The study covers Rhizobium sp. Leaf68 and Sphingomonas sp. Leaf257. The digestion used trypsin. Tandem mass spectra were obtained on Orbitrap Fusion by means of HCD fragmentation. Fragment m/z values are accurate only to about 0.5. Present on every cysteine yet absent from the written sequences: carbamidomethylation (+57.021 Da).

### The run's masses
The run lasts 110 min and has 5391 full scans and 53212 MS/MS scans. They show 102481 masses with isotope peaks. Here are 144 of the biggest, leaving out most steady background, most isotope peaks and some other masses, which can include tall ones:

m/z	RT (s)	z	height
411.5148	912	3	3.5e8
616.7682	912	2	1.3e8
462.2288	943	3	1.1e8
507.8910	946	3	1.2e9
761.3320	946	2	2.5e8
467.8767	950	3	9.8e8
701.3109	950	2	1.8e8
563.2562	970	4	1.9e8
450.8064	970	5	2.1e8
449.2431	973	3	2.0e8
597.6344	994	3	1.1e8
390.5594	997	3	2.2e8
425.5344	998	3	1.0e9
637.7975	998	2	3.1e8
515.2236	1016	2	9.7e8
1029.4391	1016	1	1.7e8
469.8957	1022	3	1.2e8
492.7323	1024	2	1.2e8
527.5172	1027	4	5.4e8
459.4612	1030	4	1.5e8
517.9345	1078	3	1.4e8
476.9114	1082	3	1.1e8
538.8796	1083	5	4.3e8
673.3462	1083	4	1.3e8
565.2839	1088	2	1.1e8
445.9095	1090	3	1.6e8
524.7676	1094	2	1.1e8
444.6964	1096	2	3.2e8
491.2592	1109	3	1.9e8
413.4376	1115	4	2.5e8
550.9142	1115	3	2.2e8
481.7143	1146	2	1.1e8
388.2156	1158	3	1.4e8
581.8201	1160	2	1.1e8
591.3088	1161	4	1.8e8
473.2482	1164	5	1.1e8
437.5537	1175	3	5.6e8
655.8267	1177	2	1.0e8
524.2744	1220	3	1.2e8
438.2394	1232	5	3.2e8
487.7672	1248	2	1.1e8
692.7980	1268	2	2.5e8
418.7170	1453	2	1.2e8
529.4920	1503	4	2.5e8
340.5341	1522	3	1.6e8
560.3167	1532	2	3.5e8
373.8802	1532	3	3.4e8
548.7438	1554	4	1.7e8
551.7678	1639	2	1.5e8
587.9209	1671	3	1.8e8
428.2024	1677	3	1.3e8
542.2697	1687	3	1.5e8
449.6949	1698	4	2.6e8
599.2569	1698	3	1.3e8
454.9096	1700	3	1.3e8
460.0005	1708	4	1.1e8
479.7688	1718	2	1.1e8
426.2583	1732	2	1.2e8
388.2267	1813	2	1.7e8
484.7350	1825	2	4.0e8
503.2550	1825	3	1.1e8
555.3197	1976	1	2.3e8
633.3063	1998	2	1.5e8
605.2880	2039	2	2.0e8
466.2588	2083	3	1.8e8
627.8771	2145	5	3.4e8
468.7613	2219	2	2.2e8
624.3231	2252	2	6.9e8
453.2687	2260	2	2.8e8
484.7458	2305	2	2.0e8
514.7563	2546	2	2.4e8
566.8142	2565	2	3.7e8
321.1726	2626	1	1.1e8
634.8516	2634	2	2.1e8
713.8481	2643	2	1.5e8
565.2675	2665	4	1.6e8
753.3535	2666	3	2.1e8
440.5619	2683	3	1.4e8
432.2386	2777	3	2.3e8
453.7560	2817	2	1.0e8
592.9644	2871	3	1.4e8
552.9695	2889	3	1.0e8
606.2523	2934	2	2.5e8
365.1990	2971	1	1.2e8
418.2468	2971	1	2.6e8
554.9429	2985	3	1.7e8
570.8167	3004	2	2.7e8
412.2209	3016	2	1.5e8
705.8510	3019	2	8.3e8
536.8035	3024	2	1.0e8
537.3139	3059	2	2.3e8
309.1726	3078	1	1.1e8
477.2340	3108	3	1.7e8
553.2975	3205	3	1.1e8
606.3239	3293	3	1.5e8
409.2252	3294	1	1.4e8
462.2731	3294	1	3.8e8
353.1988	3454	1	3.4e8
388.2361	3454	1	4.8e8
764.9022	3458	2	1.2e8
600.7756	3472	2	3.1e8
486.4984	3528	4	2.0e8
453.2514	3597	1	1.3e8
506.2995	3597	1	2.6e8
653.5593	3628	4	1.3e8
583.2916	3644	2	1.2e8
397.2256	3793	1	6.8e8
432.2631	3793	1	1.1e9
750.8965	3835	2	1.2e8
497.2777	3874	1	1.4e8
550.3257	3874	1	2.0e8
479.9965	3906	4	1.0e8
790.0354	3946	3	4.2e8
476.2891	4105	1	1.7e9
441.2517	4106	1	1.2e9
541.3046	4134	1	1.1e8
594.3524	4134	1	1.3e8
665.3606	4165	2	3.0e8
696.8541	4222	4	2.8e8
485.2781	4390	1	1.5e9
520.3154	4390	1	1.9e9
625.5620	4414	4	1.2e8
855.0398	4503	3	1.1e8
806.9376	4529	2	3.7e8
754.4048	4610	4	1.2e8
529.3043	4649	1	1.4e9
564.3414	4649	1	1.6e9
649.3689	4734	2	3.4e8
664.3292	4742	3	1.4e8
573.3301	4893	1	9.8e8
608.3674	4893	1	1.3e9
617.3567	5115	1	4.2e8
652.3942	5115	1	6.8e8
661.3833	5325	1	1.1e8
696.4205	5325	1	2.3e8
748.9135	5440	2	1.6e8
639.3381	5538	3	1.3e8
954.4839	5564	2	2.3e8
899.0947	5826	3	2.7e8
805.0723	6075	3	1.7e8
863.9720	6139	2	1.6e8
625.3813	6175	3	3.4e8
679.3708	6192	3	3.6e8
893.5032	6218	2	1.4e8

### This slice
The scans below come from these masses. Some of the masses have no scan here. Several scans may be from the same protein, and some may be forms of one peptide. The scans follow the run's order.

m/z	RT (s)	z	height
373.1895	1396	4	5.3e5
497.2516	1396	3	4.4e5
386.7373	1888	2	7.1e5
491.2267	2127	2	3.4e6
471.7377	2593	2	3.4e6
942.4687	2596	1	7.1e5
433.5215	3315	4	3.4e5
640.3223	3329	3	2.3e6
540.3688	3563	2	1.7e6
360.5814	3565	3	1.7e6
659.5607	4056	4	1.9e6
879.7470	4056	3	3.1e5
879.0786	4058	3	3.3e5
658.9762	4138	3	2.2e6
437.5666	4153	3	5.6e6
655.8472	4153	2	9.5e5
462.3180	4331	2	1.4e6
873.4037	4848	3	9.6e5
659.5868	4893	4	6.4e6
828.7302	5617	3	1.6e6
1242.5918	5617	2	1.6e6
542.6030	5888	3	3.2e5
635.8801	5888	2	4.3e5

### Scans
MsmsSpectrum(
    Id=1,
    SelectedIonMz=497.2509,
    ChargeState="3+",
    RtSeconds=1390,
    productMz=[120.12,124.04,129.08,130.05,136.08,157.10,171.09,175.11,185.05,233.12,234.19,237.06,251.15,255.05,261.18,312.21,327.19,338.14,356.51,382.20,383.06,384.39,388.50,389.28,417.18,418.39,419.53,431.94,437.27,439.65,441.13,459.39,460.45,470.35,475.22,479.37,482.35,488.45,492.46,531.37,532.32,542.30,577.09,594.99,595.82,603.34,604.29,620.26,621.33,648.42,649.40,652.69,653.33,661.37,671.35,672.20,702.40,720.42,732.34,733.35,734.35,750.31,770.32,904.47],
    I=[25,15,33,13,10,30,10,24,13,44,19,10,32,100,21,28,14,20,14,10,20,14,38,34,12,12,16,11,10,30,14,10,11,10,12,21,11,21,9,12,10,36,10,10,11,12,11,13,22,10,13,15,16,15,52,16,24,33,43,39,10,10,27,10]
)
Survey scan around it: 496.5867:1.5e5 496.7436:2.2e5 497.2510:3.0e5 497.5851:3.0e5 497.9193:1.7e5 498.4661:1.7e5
Proposed peptide: LHSPGEVVETEHR (near certain)
From: Patatin-like protein (HKX05_06075, A0A7Y7QUB0, Sphingomonas sanguinis)
Annotated peaks:
| m/z | ion |
|---|---|
| 175.11 | y1 |
| 251.15 | b2 |
| 312.21 | y2 |
| 338.14 | b3 |
| 439.65 | b12³⁺ |
| 441.13 | y3 |
| 542.30 | y4 |
| 577.09 | y10²⁺ |
| 603.34 | b6-H2O |
| 620.26 | y11²⁺ |
| 621.33 | b6 |
| 653.33 | y5-H2O |
| 671.35 | y5 |
| 672.20 | y5 iso1 |
| 702.40 | b7-H2O |
| 720.42 | b7 |
| 770.32 | y6 |

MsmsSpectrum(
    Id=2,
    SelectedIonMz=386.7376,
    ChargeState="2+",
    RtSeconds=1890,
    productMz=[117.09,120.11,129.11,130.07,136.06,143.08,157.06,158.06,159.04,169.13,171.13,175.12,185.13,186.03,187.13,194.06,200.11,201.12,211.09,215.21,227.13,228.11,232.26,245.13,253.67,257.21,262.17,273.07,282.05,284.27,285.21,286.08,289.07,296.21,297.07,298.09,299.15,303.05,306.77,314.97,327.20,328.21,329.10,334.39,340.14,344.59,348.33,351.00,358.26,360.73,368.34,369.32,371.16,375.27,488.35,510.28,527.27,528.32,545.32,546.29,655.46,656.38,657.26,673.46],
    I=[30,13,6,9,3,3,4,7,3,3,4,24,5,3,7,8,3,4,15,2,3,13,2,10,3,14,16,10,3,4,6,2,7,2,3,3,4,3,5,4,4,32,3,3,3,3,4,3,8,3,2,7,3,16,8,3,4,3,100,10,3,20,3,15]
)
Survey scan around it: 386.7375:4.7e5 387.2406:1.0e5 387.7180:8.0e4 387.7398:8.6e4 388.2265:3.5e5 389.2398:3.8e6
Proposed peptide: VQGLLSR (near certain)
From: histidine kinase (HKX05_17620, A0A7Y7QUV3, Sphingomonas sanguinis)
Annotated peaks:
| m/z | ion |
|---|---|
| 175.12 | y1 |
| 200.11 | a2 |
| 211.09 | b2-NH3 |
| 228.11 | b2 |
| 245.13 | y2-NH3 |
| 257.21 | a3 |
| 262.17 | y2 |
| 285.21 | b3 |
| 328.21 | y6-H2O²⁺ |
| 358.26 | y3-NH3 |
| 375.27 | y3 |
| 488.35 | y4 |
| 545.32 | y5 |
| 546.29 | y5 iso1 |
| 655.46 | y6-H2O |
| 656.38 | y6-NH3 |
| 657.26 | y6-NH3 iso1 |
| 673.46 | y6 |

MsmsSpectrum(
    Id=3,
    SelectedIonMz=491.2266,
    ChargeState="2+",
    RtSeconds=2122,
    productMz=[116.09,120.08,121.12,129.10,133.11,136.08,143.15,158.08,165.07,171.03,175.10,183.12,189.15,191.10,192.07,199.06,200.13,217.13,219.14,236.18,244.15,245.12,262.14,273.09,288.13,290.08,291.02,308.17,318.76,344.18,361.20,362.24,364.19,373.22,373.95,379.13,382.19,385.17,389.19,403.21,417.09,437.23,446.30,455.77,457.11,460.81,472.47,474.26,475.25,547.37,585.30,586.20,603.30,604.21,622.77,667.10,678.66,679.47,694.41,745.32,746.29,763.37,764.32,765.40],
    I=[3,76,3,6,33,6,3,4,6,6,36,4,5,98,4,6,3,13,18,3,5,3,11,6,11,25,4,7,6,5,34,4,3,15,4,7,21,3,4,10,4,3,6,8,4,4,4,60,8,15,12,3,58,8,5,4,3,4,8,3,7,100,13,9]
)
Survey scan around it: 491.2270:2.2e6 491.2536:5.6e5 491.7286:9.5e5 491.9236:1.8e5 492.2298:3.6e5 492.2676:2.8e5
Proposed peptide: AFCELADR (near certain)
From: Threonine--tRNA ligase (thrS, A0ABU5LLU4, Sphingomonas sanguinis)
Annotated peaks:
| m/z | ion |
|---|---|
| 120.08 | Imm-F |
| 158.08 | y1-NH3 |
| 175.10 | y1 |
| 191.10 | a2 |
| 219.14 | b2 |
| 273.09 | y2-NH3 |
| 290.08 | y2 |
| 344.18 | y3-NH3 |
| 361.20 | y3 |
| 362.24 | y3 iso1 |
| 373.22 | y6-H2O²⁺ |
| 379.13 | b3 |
| 382.19 | y6²⁺ |
| 474.26 | y4 |
| 475.25 | y4 iso1 |
| 585.30 | y5-H2O |
| 603.30 | y5 |
| 604.21 | y5 iso1 |
| 745.32 | y6-H2O |
| 746.29 | y6-NH3 |
| 763.37 | y6 |
| 764.32 | y6 iso1 |

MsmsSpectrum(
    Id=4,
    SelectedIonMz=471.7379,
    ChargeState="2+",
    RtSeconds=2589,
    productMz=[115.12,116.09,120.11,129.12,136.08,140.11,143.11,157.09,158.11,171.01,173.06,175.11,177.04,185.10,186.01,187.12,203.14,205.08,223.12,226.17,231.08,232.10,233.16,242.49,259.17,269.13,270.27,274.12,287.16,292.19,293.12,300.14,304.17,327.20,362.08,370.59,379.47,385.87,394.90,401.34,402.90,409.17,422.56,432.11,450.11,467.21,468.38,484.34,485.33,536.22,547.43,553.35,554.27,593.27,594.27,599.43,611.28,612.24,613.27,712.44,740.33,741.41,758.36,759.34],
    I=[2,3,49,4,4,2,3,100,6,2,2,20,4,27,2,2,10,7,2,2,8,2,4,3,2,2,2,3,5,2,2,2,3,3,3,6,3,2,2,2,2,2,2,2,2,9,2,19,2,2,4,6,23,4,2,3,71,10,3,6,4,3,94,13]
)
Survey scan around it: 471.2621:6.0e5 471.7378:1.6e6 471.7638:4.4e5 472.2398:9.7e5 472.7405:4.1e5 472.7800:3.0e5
Proposed peptide: AIFGSYER (near certain)
From: Threonine--tRNA ligase (thrS, A0ABU5LLU4, Sphingomonas sanguinis)
Annotated peaks:
| m/z | ion |
|---|---|
| 120.11 | Imm-F |
| 136.08 | Imm-Y |
| 157.09 | a2 |
| 175.11 | y1 |
| 185.10 | b2 |
| 287.16 | y2-NH3 |
| 467.21 | y3 |
| 468.38 | y3 iso1 |
| 536.22 | y4-H2O |
| 554.27 | y4 |
| 593.27 | y5-H2O |
| 611.28 | y5 |
| 612.24 | y5 iso1 |
| 758.36 | y6 |
| 759.34 | y6 iso1 |

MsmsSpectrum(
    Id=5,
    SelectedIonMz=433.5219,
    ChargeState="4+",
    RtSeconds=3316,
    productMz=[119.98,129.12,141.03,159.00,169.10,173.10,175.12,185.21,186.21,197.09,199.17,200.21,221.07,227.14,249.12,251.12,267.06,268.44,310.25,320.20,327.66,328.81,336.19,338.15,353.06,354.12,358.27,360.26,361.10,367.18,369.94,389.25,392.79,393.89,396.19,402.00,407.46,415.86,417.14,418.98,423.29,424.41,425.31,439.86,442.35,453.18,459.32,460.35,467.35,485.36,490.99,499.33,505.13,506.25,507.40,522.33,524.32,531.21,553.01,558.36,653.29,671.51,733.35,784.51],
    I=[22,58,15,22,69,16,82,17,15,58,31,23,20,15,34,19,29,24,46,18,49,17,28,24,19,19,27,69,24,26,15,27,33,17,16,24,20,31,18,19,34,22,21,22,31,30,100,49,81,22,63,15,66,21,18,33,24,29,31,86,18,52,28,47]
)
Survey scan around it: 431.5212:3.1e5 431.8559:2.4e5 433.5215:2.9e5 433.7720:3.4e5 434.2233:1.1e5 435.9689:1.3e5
Proposed peptide: EHSVAKVPVLLVVGKR (near certain)
From: Threonine--tRNA ligase (thrS, A0ABU5LLU4, Sphingomonas sanguinis)
Annotated peaks:
| m/z | ion |
|---|---|
| 175.12 | y1 |
| 227.14 | b4²⁺ |
| 249.12 | b2-H2O |
| 267.06 | b2 |
| 327.66 | y9³⁺ |
| 336.19 | y6²⁺ or b3-H2O |
| 354.12 | b3 |
| 360.26 | y3 |
| 361.10 | y3 iso1 |
| 392.79 | y7²⁺ |
| 442.35 | y8²⁺ |
| 453.18 | b4 |
| 459.32 | y4 |
| 490.99 | y9²⁺ |
| 524.32 | b5 |
| 558.36 | y5 |
| 671.51 | y6 |
| 733.35 | b7-H2O or y14²⁺ |
| 784.51 | y7 |

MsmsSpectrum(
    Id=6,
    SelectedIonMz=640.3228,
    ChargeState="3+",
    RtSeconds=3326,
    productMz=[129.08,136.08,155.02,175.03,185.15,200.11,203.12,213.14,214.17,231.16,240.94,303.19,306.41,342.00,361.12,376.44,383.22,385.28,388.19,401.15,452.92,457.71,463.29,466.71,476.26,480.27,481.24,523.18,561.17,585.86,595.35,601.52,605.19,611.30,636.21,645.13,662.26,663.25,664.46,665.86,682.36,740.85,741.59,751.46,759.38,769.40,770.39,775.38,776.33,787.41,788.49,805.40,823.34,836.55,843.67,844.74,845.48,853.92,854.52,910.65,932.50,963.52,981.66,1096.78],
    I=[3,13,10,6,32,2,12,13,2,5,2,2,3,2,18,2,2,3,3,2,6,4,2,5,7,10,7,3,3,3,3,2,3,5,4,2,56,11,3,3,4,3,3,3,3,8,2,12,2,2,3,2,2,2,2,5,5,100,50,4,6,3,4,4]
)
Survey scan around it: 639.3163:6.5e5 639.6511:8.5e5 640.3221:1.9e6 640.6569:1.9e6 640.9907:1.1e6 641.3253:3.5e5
Proposed peptide: VLPERLDASYIGEDGER (near certain)
From: Threonine--tRNA ligase (thrS, A0ABU5LLU4, Sphingomonas sanguinis)
Annotated peaks:
| m/z | ion |
|---|---|
| 136.08 | Imm-Y |
| 175.03 | y1 |
| 185.15 | a2 |
| 213.14 | b2 |
| 361.12 | y3 |
| 388.19 | y7²⁺ |
| 476.26 | y4 |
| 595.35 | b5 |
| 605.19 | y5 |
| 662.26 | y6 |
| 663.25 | y6 iso1 |
| 740.85 | y13²⁺ |
| 775.38 | y7 |
| 776.33 | y7 iso1 |
| 853.92 | y15²⁺ |
| 910.65 | y16²⁺ |
| 963.52 | b9-H2O |
| 981.66 | b9 |

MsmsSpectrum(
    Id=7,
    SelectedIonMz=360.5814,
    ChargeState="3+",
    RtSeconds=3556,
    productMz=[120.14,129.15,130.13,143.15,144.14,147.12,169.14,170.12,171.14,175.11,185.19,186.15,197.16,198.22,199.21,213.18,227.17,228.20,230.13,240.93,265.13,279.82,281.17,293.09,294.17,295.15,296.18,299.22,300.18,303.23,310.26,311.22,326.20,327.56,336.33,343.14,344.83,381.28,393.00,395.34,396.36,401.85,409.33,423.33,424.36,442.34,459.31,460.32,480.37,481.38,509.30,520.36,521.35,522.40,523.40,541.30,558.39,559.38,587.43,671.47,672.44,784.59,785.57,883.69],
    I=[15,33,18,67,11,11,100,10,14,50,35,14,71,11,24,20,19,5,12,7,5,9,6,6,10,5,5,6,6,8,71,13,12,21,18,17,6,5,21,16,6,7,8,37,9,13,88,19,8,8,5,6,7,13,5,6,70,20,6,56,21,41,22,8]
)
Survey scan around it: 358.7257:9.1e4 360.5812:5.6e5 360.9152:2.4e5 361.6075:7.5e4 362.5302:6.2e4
Relative to scan 5, the neutral mass is about 651.34 Da lighter. Shared peaks include scan 5's y1, y4, y5, y6, y7, y7²⁺ and y8²⁺.
Proposed peptide: VPVLLVVGKR (near certain)
From: Threonine--tRNA ligase (thrS, A0ABU5LLU4, Sphingomonas sanguinis)
Annotated peaks:
| m/z | ion |
|---|---|
| 169.14 | a2 |
| 175.11 | y1 |
| 197.16 | b2 |
| 230.13 | y4²⁺ |
| 279.82 | y5²⁺ |
| 296.18 | b3 |
| 303.23 | y2 |
| 336.33 | y6²⁺ |
| 343.14 | y3-NH3 |
| 393.00 | y7²⁺ |
| 409.33 | b4 |
| 442.34 | y8²⁺ |
| 459.31 | y4 |
| 460.32 | y4 iso1 |
| 522.40 | b5 |
| 523.40 | b5 iso1 |
| 558.39 | y5 |
| 559.38 | y5 iso1 |
| 671.47 | y6 |
| 672.44 | y6 iso1 |
| 784.59 | y7 |
| 785.57 | y7 iso1 |
| 883.69 | y8 |

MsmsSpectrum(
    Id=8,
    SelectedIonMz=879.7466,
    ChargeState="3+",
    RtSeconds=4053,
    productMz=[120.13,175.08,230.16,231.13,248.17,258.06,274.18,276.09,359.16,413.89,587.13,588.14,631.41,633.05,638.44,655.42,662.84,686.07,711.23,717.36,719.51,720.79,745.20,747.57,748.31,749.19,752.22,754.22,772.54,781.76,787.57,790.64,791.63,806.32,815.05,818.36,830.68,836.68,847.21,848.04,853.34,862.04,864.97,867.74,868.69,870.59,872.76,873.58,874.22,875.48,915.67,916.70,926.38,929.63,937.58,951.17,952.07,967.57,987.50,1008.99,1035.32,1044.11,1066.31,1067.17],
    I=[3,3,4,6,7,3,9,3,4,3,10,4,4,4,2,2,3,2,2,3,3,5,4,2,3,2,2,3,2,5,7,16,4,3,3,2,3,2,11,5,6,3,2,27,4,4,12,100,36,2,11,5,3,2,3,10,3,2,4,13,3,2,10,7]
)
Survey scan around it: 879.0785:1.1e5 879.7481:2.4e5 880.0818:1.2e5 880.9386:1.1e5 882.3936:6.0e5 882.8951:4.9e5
Proposed peptide: QFTQDDAHIFCREDQIVEEVR via the M+2 peak (near certain)
From: Threonine--tRNA ligase (thrS, A0ABU5LLU4, Sphingomonas sanguinis)
Annotated peaks:
| m/z | ion |
|---|---|
| 120.13 | Imm-F |
| 175.08 | y1 |
| 248.17 | a2 |
| 274.18 | y2 |
| 276.09 | b2 |
| 631.41 | y5 |
| 790.64 | y12²⁺ |
| 806.32 | b7 |
| 847.21 | y13²⁺ |
| 874.22 | b14-NH3²⁺ |
| 915.67 | y14²⁺ |
| 926.38 | b8-NH3 |
| 951.17 | y15²⁺ |
| 987.50 | y8 |
| 1066.31 | y17²⁺ |

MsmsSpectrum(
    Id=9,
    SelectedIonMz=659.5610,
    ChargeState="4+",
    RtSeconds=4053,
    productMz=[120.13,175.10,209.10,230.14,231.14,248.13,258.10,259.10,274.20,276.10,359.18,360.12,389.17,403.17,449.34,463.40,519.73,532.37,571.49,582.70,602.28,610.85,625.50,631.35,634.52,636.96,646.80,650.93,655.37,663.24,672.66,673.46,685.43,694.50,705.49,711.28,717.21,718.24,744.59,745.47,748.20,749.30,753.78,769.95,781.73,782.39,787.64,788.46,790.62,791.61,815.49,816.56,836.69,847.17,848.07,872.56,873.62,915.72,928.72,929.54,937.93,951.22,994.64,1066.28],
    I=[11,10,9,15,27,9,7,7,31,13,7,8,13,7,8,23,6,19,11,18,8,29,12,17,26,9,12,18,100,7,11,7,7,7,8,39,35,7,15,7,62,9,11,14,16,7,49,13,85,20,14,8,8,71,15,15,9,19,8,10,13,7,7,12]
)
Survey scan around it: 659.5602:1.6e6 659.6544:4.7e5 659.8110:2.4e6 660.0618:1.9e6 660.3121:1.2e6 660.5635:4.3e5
Proposed peptide: QFTQDDAHIFCREDQIVEEVR (near certain)
From: Threonine--tRNA ligase (thrS, A0ABU5LLU4, Sphingomonas sanguinis)
Annotated peaks:
| m/z | ion |
|---|---|
| 120.13 | Imm-F |
| 175.10 | y1 |
| 248.13 | a2 |
| 258.10 | b2-H2O |
| 274.20 | y2 |
| 276.10 | b2 |
| 359.18 | b3-H2O |
| 360.12 | b3-NH3 |
| 403.17 | y3 |
| 532.37 | y4 |
| 602.28 | b5-H2O or b10²⁺ |
| 610.85 | y14³⁺ |
| 631.35 | y5 |
| 634.52 | y15³⁺ |
| 636.96 | y10²⁺ |
| 655.37 | p-H2O⁴⁺ |
| 711.28 | y17³⁺ |
| 717.21 | y11²⁺ |
| 744.59 | y6 |
| 745.47 | y6 iso1 |
| 787.64 | y19³⁺ |
| 790.62 | y12²⁺ |
| 836.69 | y20³⁺ |
| 847.17 | y13²⁺ |
| 872.56 | y7 |
| 873.62 | y7 iso1 |
| 915.72 | y14²⁺ |
| 951.22 | y15²⁺ |
| 1066.28 | y17²⁺ |

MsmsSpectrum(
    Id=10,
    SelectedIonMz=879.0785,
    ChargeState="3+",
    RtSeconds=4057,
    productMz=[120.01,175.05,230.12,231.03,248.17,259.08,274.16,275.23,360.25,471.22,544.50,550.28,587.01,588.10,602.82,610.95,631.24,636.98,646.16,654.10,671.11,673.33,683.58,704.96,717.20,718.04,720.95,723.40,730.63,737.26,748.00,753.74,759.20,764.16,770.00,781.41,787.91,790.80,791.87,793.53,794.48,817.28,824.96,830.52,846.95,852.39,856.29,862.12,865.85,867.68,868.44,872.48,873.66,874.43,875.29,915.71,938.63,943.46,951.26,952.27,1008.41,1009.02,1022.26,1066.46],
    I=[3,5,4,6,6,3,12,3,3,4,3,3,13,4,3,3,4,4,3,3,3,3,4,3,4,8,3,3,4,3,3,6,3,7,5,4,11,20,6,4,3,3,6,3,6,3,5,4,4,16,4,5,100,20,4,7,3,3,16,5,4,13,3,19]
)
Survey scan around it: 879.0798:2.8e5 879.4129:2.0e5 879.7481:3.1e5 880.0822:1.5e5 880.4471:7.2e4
Same neutral mass as scan 9, in a different charge state and at about the same time. The peaks in common include that scan's y2, y5, y7, y10²⁺, y12²⁺, y13²⁺, y15²⁺ and y17²⁺.
Proposed peptide: QFTQDDAHIFCREDQIVEEVR (near certain)
From: Threonine--tRNA ligase (thrS, A0ABU5LLU4, Sphingomonas sanguinis)
Annotated peaks:
| m/z | ion |
|---|---|
| 120.01 | Imm-F |
| 175.05 | y1 |
| 248.17 | a2 |
| 259.08 | b2-NH3 |
| 274.16 | y2 |
| 631.24 | y5 |
| 636.98 | y10²⁺ |
| 790.80 | y12²⁺ |
| 824.96 | b13²⁺ |
| 846.95 | y13²⁺ |
| 872.48 | y7 |
| 943.46 | b8 |
| 951.26 | y15²⁺ |
| 1066.46 | y17²⁺ |

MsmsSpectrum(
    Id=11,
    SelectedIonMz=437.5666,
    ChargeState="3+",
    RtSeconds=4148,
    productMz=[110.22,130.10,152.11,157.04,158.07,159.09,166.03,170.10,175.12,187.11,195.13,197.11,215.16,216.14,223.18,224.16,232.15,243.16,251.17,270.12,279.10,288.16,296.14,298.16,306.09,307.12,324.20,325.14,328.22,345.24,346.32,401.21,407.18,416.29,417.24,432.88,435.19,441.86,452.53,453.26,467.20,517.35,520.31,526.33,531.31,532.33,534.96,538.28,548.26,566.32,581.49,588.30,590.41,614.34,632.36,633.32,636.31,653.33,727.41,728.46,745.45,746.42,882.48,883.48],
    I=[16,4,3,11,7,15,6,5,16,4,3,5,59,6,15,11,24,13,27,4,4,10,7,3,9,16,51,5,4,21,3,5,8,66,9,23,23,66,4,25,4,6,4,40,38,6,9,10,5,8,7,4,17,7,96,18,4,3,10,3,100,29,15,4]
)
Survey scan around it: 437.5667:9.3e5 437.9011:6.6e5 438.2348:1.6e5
Proposed peptide: LEWHLTDAIGR (near certain)
From: Threonine--tRNA ligase (thrS, A0ABU5LLU4, Sphingomonas sanguinis)
Annotated peaks:
| m/z | ion |
|---|---|
| 110.22 | Imm-H |
| 157.04 | y1-H2O |
| 159.09 | Imm-W |
| 175.12 | y1 |
| 215.16 | a2 |
| 232.15 | y2 |
| 243.16 | b2 |
| 328.22 | y3-NH3 |
| 345.24 | y3 |
| 401.21 | a3 |
| 416.29 | y4 |
| 417.24 | y4 iso1 |
| 432.88 | y8-H2O²⁺ |
| 441.86 | y8²⁺ |
| 531.31 | y5 |
| 532.33 | y5 iso1 |
| 534.96 | y9²⁺ |
| 538.28 | a4 |
| 548.26 | b4-H2O |
| 566.32 | b4 |
| 590.41 | y10-H2O²⁺ |
| 614.34 | y6-H2O |
| 632.36 | y6 |
| 633.32 | y6 iso1 |
| 727.41 | y7-H2O |
| 745.45 | y7 |
| 746.42 | y7 iso1 |
| 882.48 | y8 |
| 883.48 | y8 iso1 |

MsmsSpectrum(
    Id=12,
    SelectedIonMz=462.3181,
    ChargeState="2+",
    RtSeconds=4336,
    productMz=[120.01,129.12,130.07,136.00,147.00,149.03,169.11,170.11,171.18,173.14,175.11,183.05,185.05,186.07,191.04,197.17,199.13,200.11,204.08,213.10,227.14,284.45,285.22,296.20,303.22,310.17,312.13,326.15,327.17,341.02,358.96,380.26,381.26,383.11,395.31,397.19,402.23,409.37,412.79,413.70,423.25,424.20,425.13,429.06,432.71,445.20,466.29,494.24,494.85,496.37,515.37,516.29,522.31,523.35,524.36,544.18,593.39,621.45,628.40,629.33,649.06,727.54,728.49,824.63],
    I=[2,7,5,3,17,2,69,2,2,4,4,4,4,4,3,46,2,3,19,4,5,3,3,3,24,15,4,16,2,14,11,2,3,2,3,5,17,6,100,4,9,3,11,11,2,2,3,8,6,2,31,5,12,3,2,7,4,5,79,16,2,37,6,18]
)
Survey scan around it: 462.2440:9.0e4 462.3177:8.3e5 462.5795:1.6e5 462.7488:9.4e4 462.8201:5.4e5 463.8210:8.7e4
Compared with scan 7, the neutral mass is about 156.10 Da lighter. Shared peaks include that scan's b2, b3, b4 and b5. Shifted by that mass: scan 7's y2 to 147.00 (y1 here), y4 to 303.22 (y3 here), y5 to 402.23 (y4 here), y6 to 515.37 (y5 here), y7 to 628.40 (y6 here).
Proposed peptide: VPVLLVVGK (near certain)
From: Threonine--tRNA ligase (thrS, A0ABU5LLU4, Sphingomonas sanguinis)
Annotated peaks:
| m/z | ion |
|---|---|
| 129.12 | y1-H2O |
| 147.00 | y1 |
| 169.11 | a2 |
| 186.07 | y2-H2O |
| 197.17 | b2 |
| 204.08 | y2 |
| 296.20 | b3 |
| 303.22 | y3 |
| 381.26 | a4 |
| 402.23 | y4 |
| 409.37 | b4 |
| 412.79 | y8²⁺ |
| 515.37 | y5 |
| 516.29 | y5 iso1 |
| 522.31 | b5 |
| 523.35 | b5 iso1 |
| 593.39 | a6 |
| 621.45 | b6 |
| 628.40 | y6 |
| 629.33 | y6 iso1 |
| 727.54 | y7 |
| 728.49 | y7 iso1 |
| 824.63 | y8 |

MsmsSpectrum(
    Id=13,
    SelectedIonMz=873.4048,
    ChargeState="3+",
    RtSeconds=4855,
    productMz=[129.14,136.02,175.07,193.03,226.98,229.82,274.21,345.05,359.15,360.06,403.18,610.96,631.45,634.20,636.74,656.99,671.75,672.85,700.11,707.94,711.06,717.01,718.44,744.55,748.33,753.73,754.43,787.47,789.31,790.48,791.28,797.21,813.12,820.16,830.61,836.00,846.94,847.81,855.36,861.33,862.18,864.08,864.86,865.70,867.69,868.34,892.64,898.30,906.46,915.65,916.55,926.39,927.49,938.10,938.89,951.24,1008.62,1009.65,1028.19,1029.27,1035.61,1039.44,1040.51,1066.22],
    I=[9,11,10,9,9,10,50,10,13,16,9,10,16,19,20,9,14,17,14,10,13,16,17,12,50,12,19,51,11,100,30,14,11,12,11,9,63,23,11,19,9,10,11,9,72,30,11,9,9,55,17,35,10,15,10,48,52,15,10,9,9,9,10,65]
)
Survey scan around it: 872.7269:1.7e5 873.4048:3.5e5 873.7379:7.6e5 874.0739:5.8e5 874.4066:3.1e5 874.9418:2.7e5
Against scan 10, the neutral mass is about 17.02 Da lighter. The peaks in common include that scan's y1, y2, y5, y10²⁺, y12²⁺, y13²⁺, y15²⁺ and y17²⁺. Moved by the same mass: that scan's b8 to 926.39.
Proposed peptide: (pyro)-QFTQDDAHIFCREDQIVEEVR (near certain)
From: Threonine--tRNA ligase (thrS, A0ABU5LLU4, Sphingomonas sanguinis)
Annotated peaks:
| m/z | ion |
|---|---|
| 175.07 | y1 |
| 274.21 | y2 |
| 360.06 | b3 |
| 403.18 | y3 |
| 610.96 | y14³⁺ |
| 631.45 | y5 |
| 636.74 | y10²⁺ |
| 672.85 | y16³⁺ |
| 717.01 | y11²⁺ |
| 718.44 | b6 |
| 744.55 | y6 |
| 787.47 | y19³⁺ |
| 789.31 | b7 |
| 790.48 | y12²⁺ |
| 846.94 | y13²⁺ |
| 867.69 | p-H2O³⁺ |
| 915.65 | y14²⁺ |
| 926.39 | b8 |
| 927.49 | b8 iso1 |
| 938.10 | b15²⁺ |
| 951.24 | y15²⁺ |
| 1008.62 | y16²⁺ |
| 1039.44 | b9 |
| 1066.22 | y17²⁺ |

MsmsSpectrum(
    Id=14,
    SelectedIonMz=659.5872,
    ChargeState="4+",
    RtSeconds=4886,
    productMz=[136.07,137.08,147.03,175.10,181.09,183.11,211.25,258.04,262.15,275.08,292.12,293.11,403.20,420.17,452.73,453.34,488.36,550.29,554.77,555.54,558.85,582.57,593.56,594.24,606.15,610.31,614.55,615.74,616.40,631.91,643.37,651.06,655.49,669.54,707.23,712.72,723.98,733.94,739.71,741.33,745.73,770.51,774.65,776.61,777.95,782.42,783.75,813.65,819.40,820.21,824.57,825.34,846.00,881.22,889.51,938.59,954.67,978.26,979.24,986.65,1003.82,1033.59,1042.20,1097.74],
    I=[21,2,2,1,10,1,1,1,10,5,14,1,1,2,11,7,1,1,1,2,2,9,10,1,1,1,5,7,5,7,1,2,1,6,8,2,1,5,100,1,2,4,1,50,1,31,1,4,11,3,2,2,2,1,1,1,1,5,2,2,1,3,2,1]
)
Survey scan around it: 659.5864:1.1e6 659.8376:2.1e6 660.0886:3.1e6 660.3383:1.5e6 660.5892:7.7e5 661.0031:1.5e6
Proposed peptide: none found

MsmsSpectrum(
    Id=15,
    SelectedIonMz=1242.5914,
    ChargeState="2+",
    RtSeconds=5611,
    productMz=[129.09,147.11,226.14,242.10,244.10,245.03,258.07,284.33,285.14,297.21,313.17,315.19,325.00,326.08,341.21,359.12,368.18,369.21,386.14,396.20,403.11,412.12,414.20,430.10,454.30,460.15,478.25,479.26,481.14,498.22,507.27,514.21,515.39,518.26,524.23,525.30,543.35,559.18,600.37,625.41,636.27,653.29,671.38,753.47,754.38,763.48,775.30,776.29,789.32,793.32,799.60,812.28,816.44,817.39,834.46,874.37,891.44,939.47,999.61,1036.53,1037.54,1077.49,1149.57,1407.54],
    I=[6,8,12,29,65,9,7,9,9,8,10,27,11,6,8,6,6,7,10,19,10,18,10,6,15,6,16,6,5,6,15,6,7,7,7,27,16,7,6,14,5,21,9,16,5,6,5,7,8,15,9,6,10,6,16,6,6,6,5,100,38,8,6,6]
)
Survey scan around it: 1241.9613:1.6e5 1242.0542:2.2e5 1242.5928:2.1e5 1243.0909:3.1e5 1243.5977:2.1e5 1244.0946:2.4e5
Proposed peptide: AGLATEQYGWEELPGEGAFYAPK (near certain)
From: Threonine--tRNA ligase (thrS, A0ABU5LLU4, Sphingomonas sanguinis)
Annotated peaks:
| m/z | ion |
|---|---|
| 147.11 | y1 |
| 226.14 | y2-H2O |
| 242.10 | b3 |
| 244.10 | y2 |
| 297.21 | y3-H2O |
| 313.17 | b4 |
| 315.19 | y3 |
| 386.14 | a5 |
| 396.20 | b5-H2O |
| 414.20 | b5 |
| 460.15 | y4-H2O |
| 478.25 | y4 |
| 479.26 | y4 iso1 |
| 515.39 | a6 |
| 525.30 | b6-H2O |
| 543.35 | b6 |
| 625.41 | y5 |
| 653.29 | b7-H2O |
| 671.38 | b7 |
| 753.47 | y7 |
| 754.38 | y7 iso1 |
| 816.44 | b8-H2O |
| 834.46 | b8 |
| 874.37 | b9-NH3 |
| 891.44 | b9 |
| 939.47 | y9 |
| 1036.53 | y10 |
| 1037.54 | y10 iso1 |
| 1077.49 | b10 |
| 1149.57 | y11 |
| 1407.54 | y13 |

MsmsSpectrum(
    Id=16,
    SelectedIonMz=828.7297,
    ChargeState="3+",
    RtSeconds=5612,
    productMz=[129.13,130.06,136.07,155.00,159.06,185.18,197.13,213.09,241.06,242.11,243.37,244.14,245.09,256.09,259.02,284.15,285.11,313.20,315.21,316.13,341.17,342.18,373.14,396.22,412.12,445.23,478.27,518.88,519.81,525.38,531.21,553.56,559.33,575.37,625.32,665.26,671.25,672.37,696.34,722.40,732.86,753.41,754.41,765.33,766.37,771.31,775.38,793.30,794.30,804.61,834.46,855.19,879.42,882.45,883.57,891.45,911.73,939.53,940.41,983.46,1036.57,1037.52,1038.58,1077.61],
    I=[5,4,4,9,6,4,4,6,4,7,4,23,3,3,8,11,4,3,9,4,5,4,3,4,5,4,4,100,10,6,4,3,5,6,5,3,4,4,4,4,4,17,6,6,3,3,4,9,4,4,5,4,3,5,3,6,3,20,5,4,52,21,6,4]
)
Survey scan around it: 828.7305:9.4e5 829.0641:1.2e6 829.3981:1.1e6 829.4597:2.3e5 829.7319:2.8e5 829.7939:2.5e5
Same neutral mass as scan 15, at another charge and at about the same time. The peaks in common include that scan's b9, y2, y3, y4, y5, y7, y9 and y10.
Proposed peptide: AGLATEQYGWEELPGEGAFYAPK (near certain)
From: Threonine--tRNA ligase (thrS, A0ABU5LLU4, Sphingomonas sanguinis)
Annotated peaks:
| m/z | ion |
|---|---|
| 136.07 | Imm-Y |
| 159.06 | Imm-W |
| 242.11 | b3 |
| 244.14 | y2 |
| 313.20 | b4 |
| 315.21 | y3 |
| 396.22 | b5-H2O |
| 478.27 | y4 |
| 518.88 | y10²⁺ |
| 525.38 | b6-H2O |
| 575.37 | y11²⁺ |
| 625.32 | y5 |
| 696.34 | y6 |
| 753.41 | y7 |
| 754.41 | y7 iso1 |
| 793.30 | b15-H2O²⁺ or b15-NH3²⁺ |
| 834.46 | b8 |
| 882.45 | y8 |
| 883.57 | y8 iso1 |
| 891.45 | b9 |
| 939.53 | y9 |
| 940.41 | y9 iso1 |
| 1036.57 | y10 |
| 1037.52 | y10 iso1 |

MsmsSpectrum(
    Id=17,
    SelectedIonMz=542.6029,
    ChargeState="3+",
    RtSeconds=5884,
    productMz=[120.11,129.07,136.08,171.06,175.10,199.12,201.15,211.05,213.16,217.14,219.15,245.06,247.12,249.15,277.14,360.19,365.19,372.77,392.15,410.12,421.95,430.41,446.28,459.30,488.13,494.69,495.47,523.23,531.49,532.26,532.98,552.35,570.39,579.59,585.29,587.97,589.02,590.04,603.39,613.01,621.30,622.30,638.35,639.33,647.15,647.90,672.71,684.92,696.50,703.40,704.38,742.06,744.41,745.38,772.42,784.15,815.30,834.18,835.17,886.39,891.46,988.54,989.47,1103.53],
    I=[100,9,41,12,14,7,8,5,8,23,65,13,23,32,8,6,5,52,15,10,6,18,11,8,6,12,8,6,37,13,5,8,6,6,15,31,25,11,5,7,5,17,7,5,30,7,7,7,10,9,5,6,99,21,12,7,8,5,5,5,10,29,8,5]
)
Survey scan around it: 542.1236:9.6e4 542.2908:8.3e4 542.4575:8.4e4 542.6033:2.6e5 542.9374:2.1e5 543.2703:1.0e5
Proposed peptide: FVYIDPFPGMHFR (near certain)
From: Patatin-like protein (HKX05_06075, A0A7Y7QUB0, Sphingomonas sanguinis)
Annotated peaks:
| m/z | ion |
|---|---|
| 120.11 | Imm-F |
| 136.08 | Imm-Y |
| 175.10 | y1 |
| 219.15 | a2 |
| 247.12 | b2 |
| 249.15 | y6³⁺ |
| 372.77 | y6²⁺ |
| 392.15 | b3-H2O |
| 410.12 | b3 |
| 446.28 | y7²⁺ |
| 459.30 | y3 |
| 494.69 | y8²⁺ |
| 523.23 | b4 |
| 552.35 | y9²⁺ |
| 638.35 | b5 |
| 647.15 | y5 |
| 744.41 | y6 |
| 745.38 | y6 iso1 |
| 891.46 | y7 |
| 988.54 | y8 |
| 989.47 | y8 iso1 |
| 1103.53 | y9 |

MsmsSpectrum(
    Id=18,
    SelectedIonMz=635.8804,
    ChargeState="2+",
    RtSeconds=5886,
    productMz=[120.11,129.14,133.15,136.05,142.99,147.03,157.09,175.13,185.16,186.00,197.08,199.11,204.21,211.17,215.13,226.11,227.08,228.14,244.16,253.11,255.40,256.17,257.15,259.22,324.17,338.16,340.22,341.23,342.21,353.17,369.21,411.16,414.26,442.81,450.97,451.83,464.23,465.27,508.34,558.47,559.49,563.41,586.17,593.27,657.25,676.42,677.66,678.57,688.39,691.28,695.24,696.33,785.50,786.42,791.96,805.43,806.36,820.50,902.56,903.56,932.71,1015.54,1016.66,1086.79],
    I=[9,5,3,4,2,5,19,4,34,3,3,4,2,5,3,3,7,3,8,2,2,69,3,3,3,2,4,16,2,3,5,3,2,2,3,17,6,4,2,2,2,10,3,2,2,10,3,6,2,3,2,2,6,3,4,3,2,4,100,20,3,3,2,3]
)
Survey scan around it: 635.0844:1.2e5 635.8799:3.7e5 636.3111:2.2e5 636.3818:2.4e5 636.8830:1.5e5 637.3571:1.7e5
Proposed peptide: LAAIPELVFAAR (near certain)
From: Patatin-like protein (HKX05_06075, A0A7Y7QUB0, Sphingomonas sanguinis)
Annotated peaks:
| m/z | ion |
|---|---|
| 120.11 | Imm-F |
| 157.09 | y1-H2O or a2 |
| 175.13 | y1 |
| 185.16 | b2 |
| 256.17 | b3 |
| 341.23 | a4 |
| 369.21 | b4 |
| 451.83 | y8²⁺ |
| 464.23 | y4 |
| 563.41 | y5 |
| 676.42 | y6 |
| 805.43 | y7 |
| 902.56 | y8 |
| 903.56 | y8 iso1 |
| 1015.54 | y9 |
| 1016.66 | y9 iso1 |
| 1086.79 | y10 |

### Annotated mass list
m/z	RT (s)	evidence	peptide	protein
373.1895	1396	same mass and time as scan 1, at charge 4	LHSPGEVVETEHR	Patatin-like protein (A0A7Y7QUB0)
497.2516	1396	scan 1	LHSPGEVVETEHR	Patatin-like protein (A0A7Y7QUB0)
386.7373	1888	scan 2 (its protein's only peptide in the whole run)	VQGLLSR	histidine kinase (A0A7Y7QUV3) (rests on one peptide)
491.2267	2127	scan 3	AFCELADR	thrS
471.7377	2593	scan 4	AIFGSYER	thrS
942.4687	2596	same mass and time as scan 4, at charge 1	AIFGSYER	thrS
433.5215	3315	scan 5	EHSVAKVPVLLVVGKR	thrS
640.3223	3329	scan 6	VLPERLDASYIGEDGER	thrS
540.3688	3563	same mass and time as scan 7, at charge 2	VPVLLVVGKR	thrS
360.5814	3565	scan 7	VPVLLVVGKR	thrS
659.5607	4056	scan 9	QFTQDDAHIFCREDQIVEEVR	thrS
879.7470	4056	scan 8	QFTQDDAHIFCREDQIVEEVR via the M+2 peak	thrS
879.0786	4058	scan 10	QFTQDDAHIFCREDQIVEEVR	thrS
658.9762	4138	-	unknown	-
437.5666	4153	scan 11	LEWHLTDAIGR	thrS
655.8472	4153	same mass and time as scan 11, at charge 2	LEWHLTDAIGR	thrS
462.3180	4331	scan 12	VPVLLVVGK	thrS
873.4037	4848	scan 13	(pyro)-QFTQDDAHIFCREDQIVEEVR	thrS
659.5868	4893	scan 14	unknown	-
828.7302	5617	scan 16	AGLATEQYGWEELPGEGAFYAPK	thrS
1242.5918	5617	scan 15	AGLATEQYGWEELPGEGAFYAPK	thrS
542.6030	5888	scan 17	FVYIDPFPGMHFR	Patatin-like protein (A0A7Y7QUB0)
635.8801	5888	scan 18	LAAIPELVFAAR	Patatin-like protein (A0A7Y7QUB0)

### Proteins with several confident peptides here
- Scans 1, 17 and 18: 3 peptides of Patatin-like protein (HKX05_06075, A0A7Y7QUB0, Sphingomonas sanguinis). These scans cover residues 223-235, 248-259 and 343-355 of its 760 residues.
- Scans 3, 4, 5, 6, 7, 8, 9, 10, 11, 12, 13, 15 and 16: 9 peptides of Threonine--tRNA ligase (thrS, A0ABU5LLU4, Sphingomonas sanguinis). These scans cover residues 402-430, 471-504, 516-532, 541-548 and 612-627 of its 667 residues.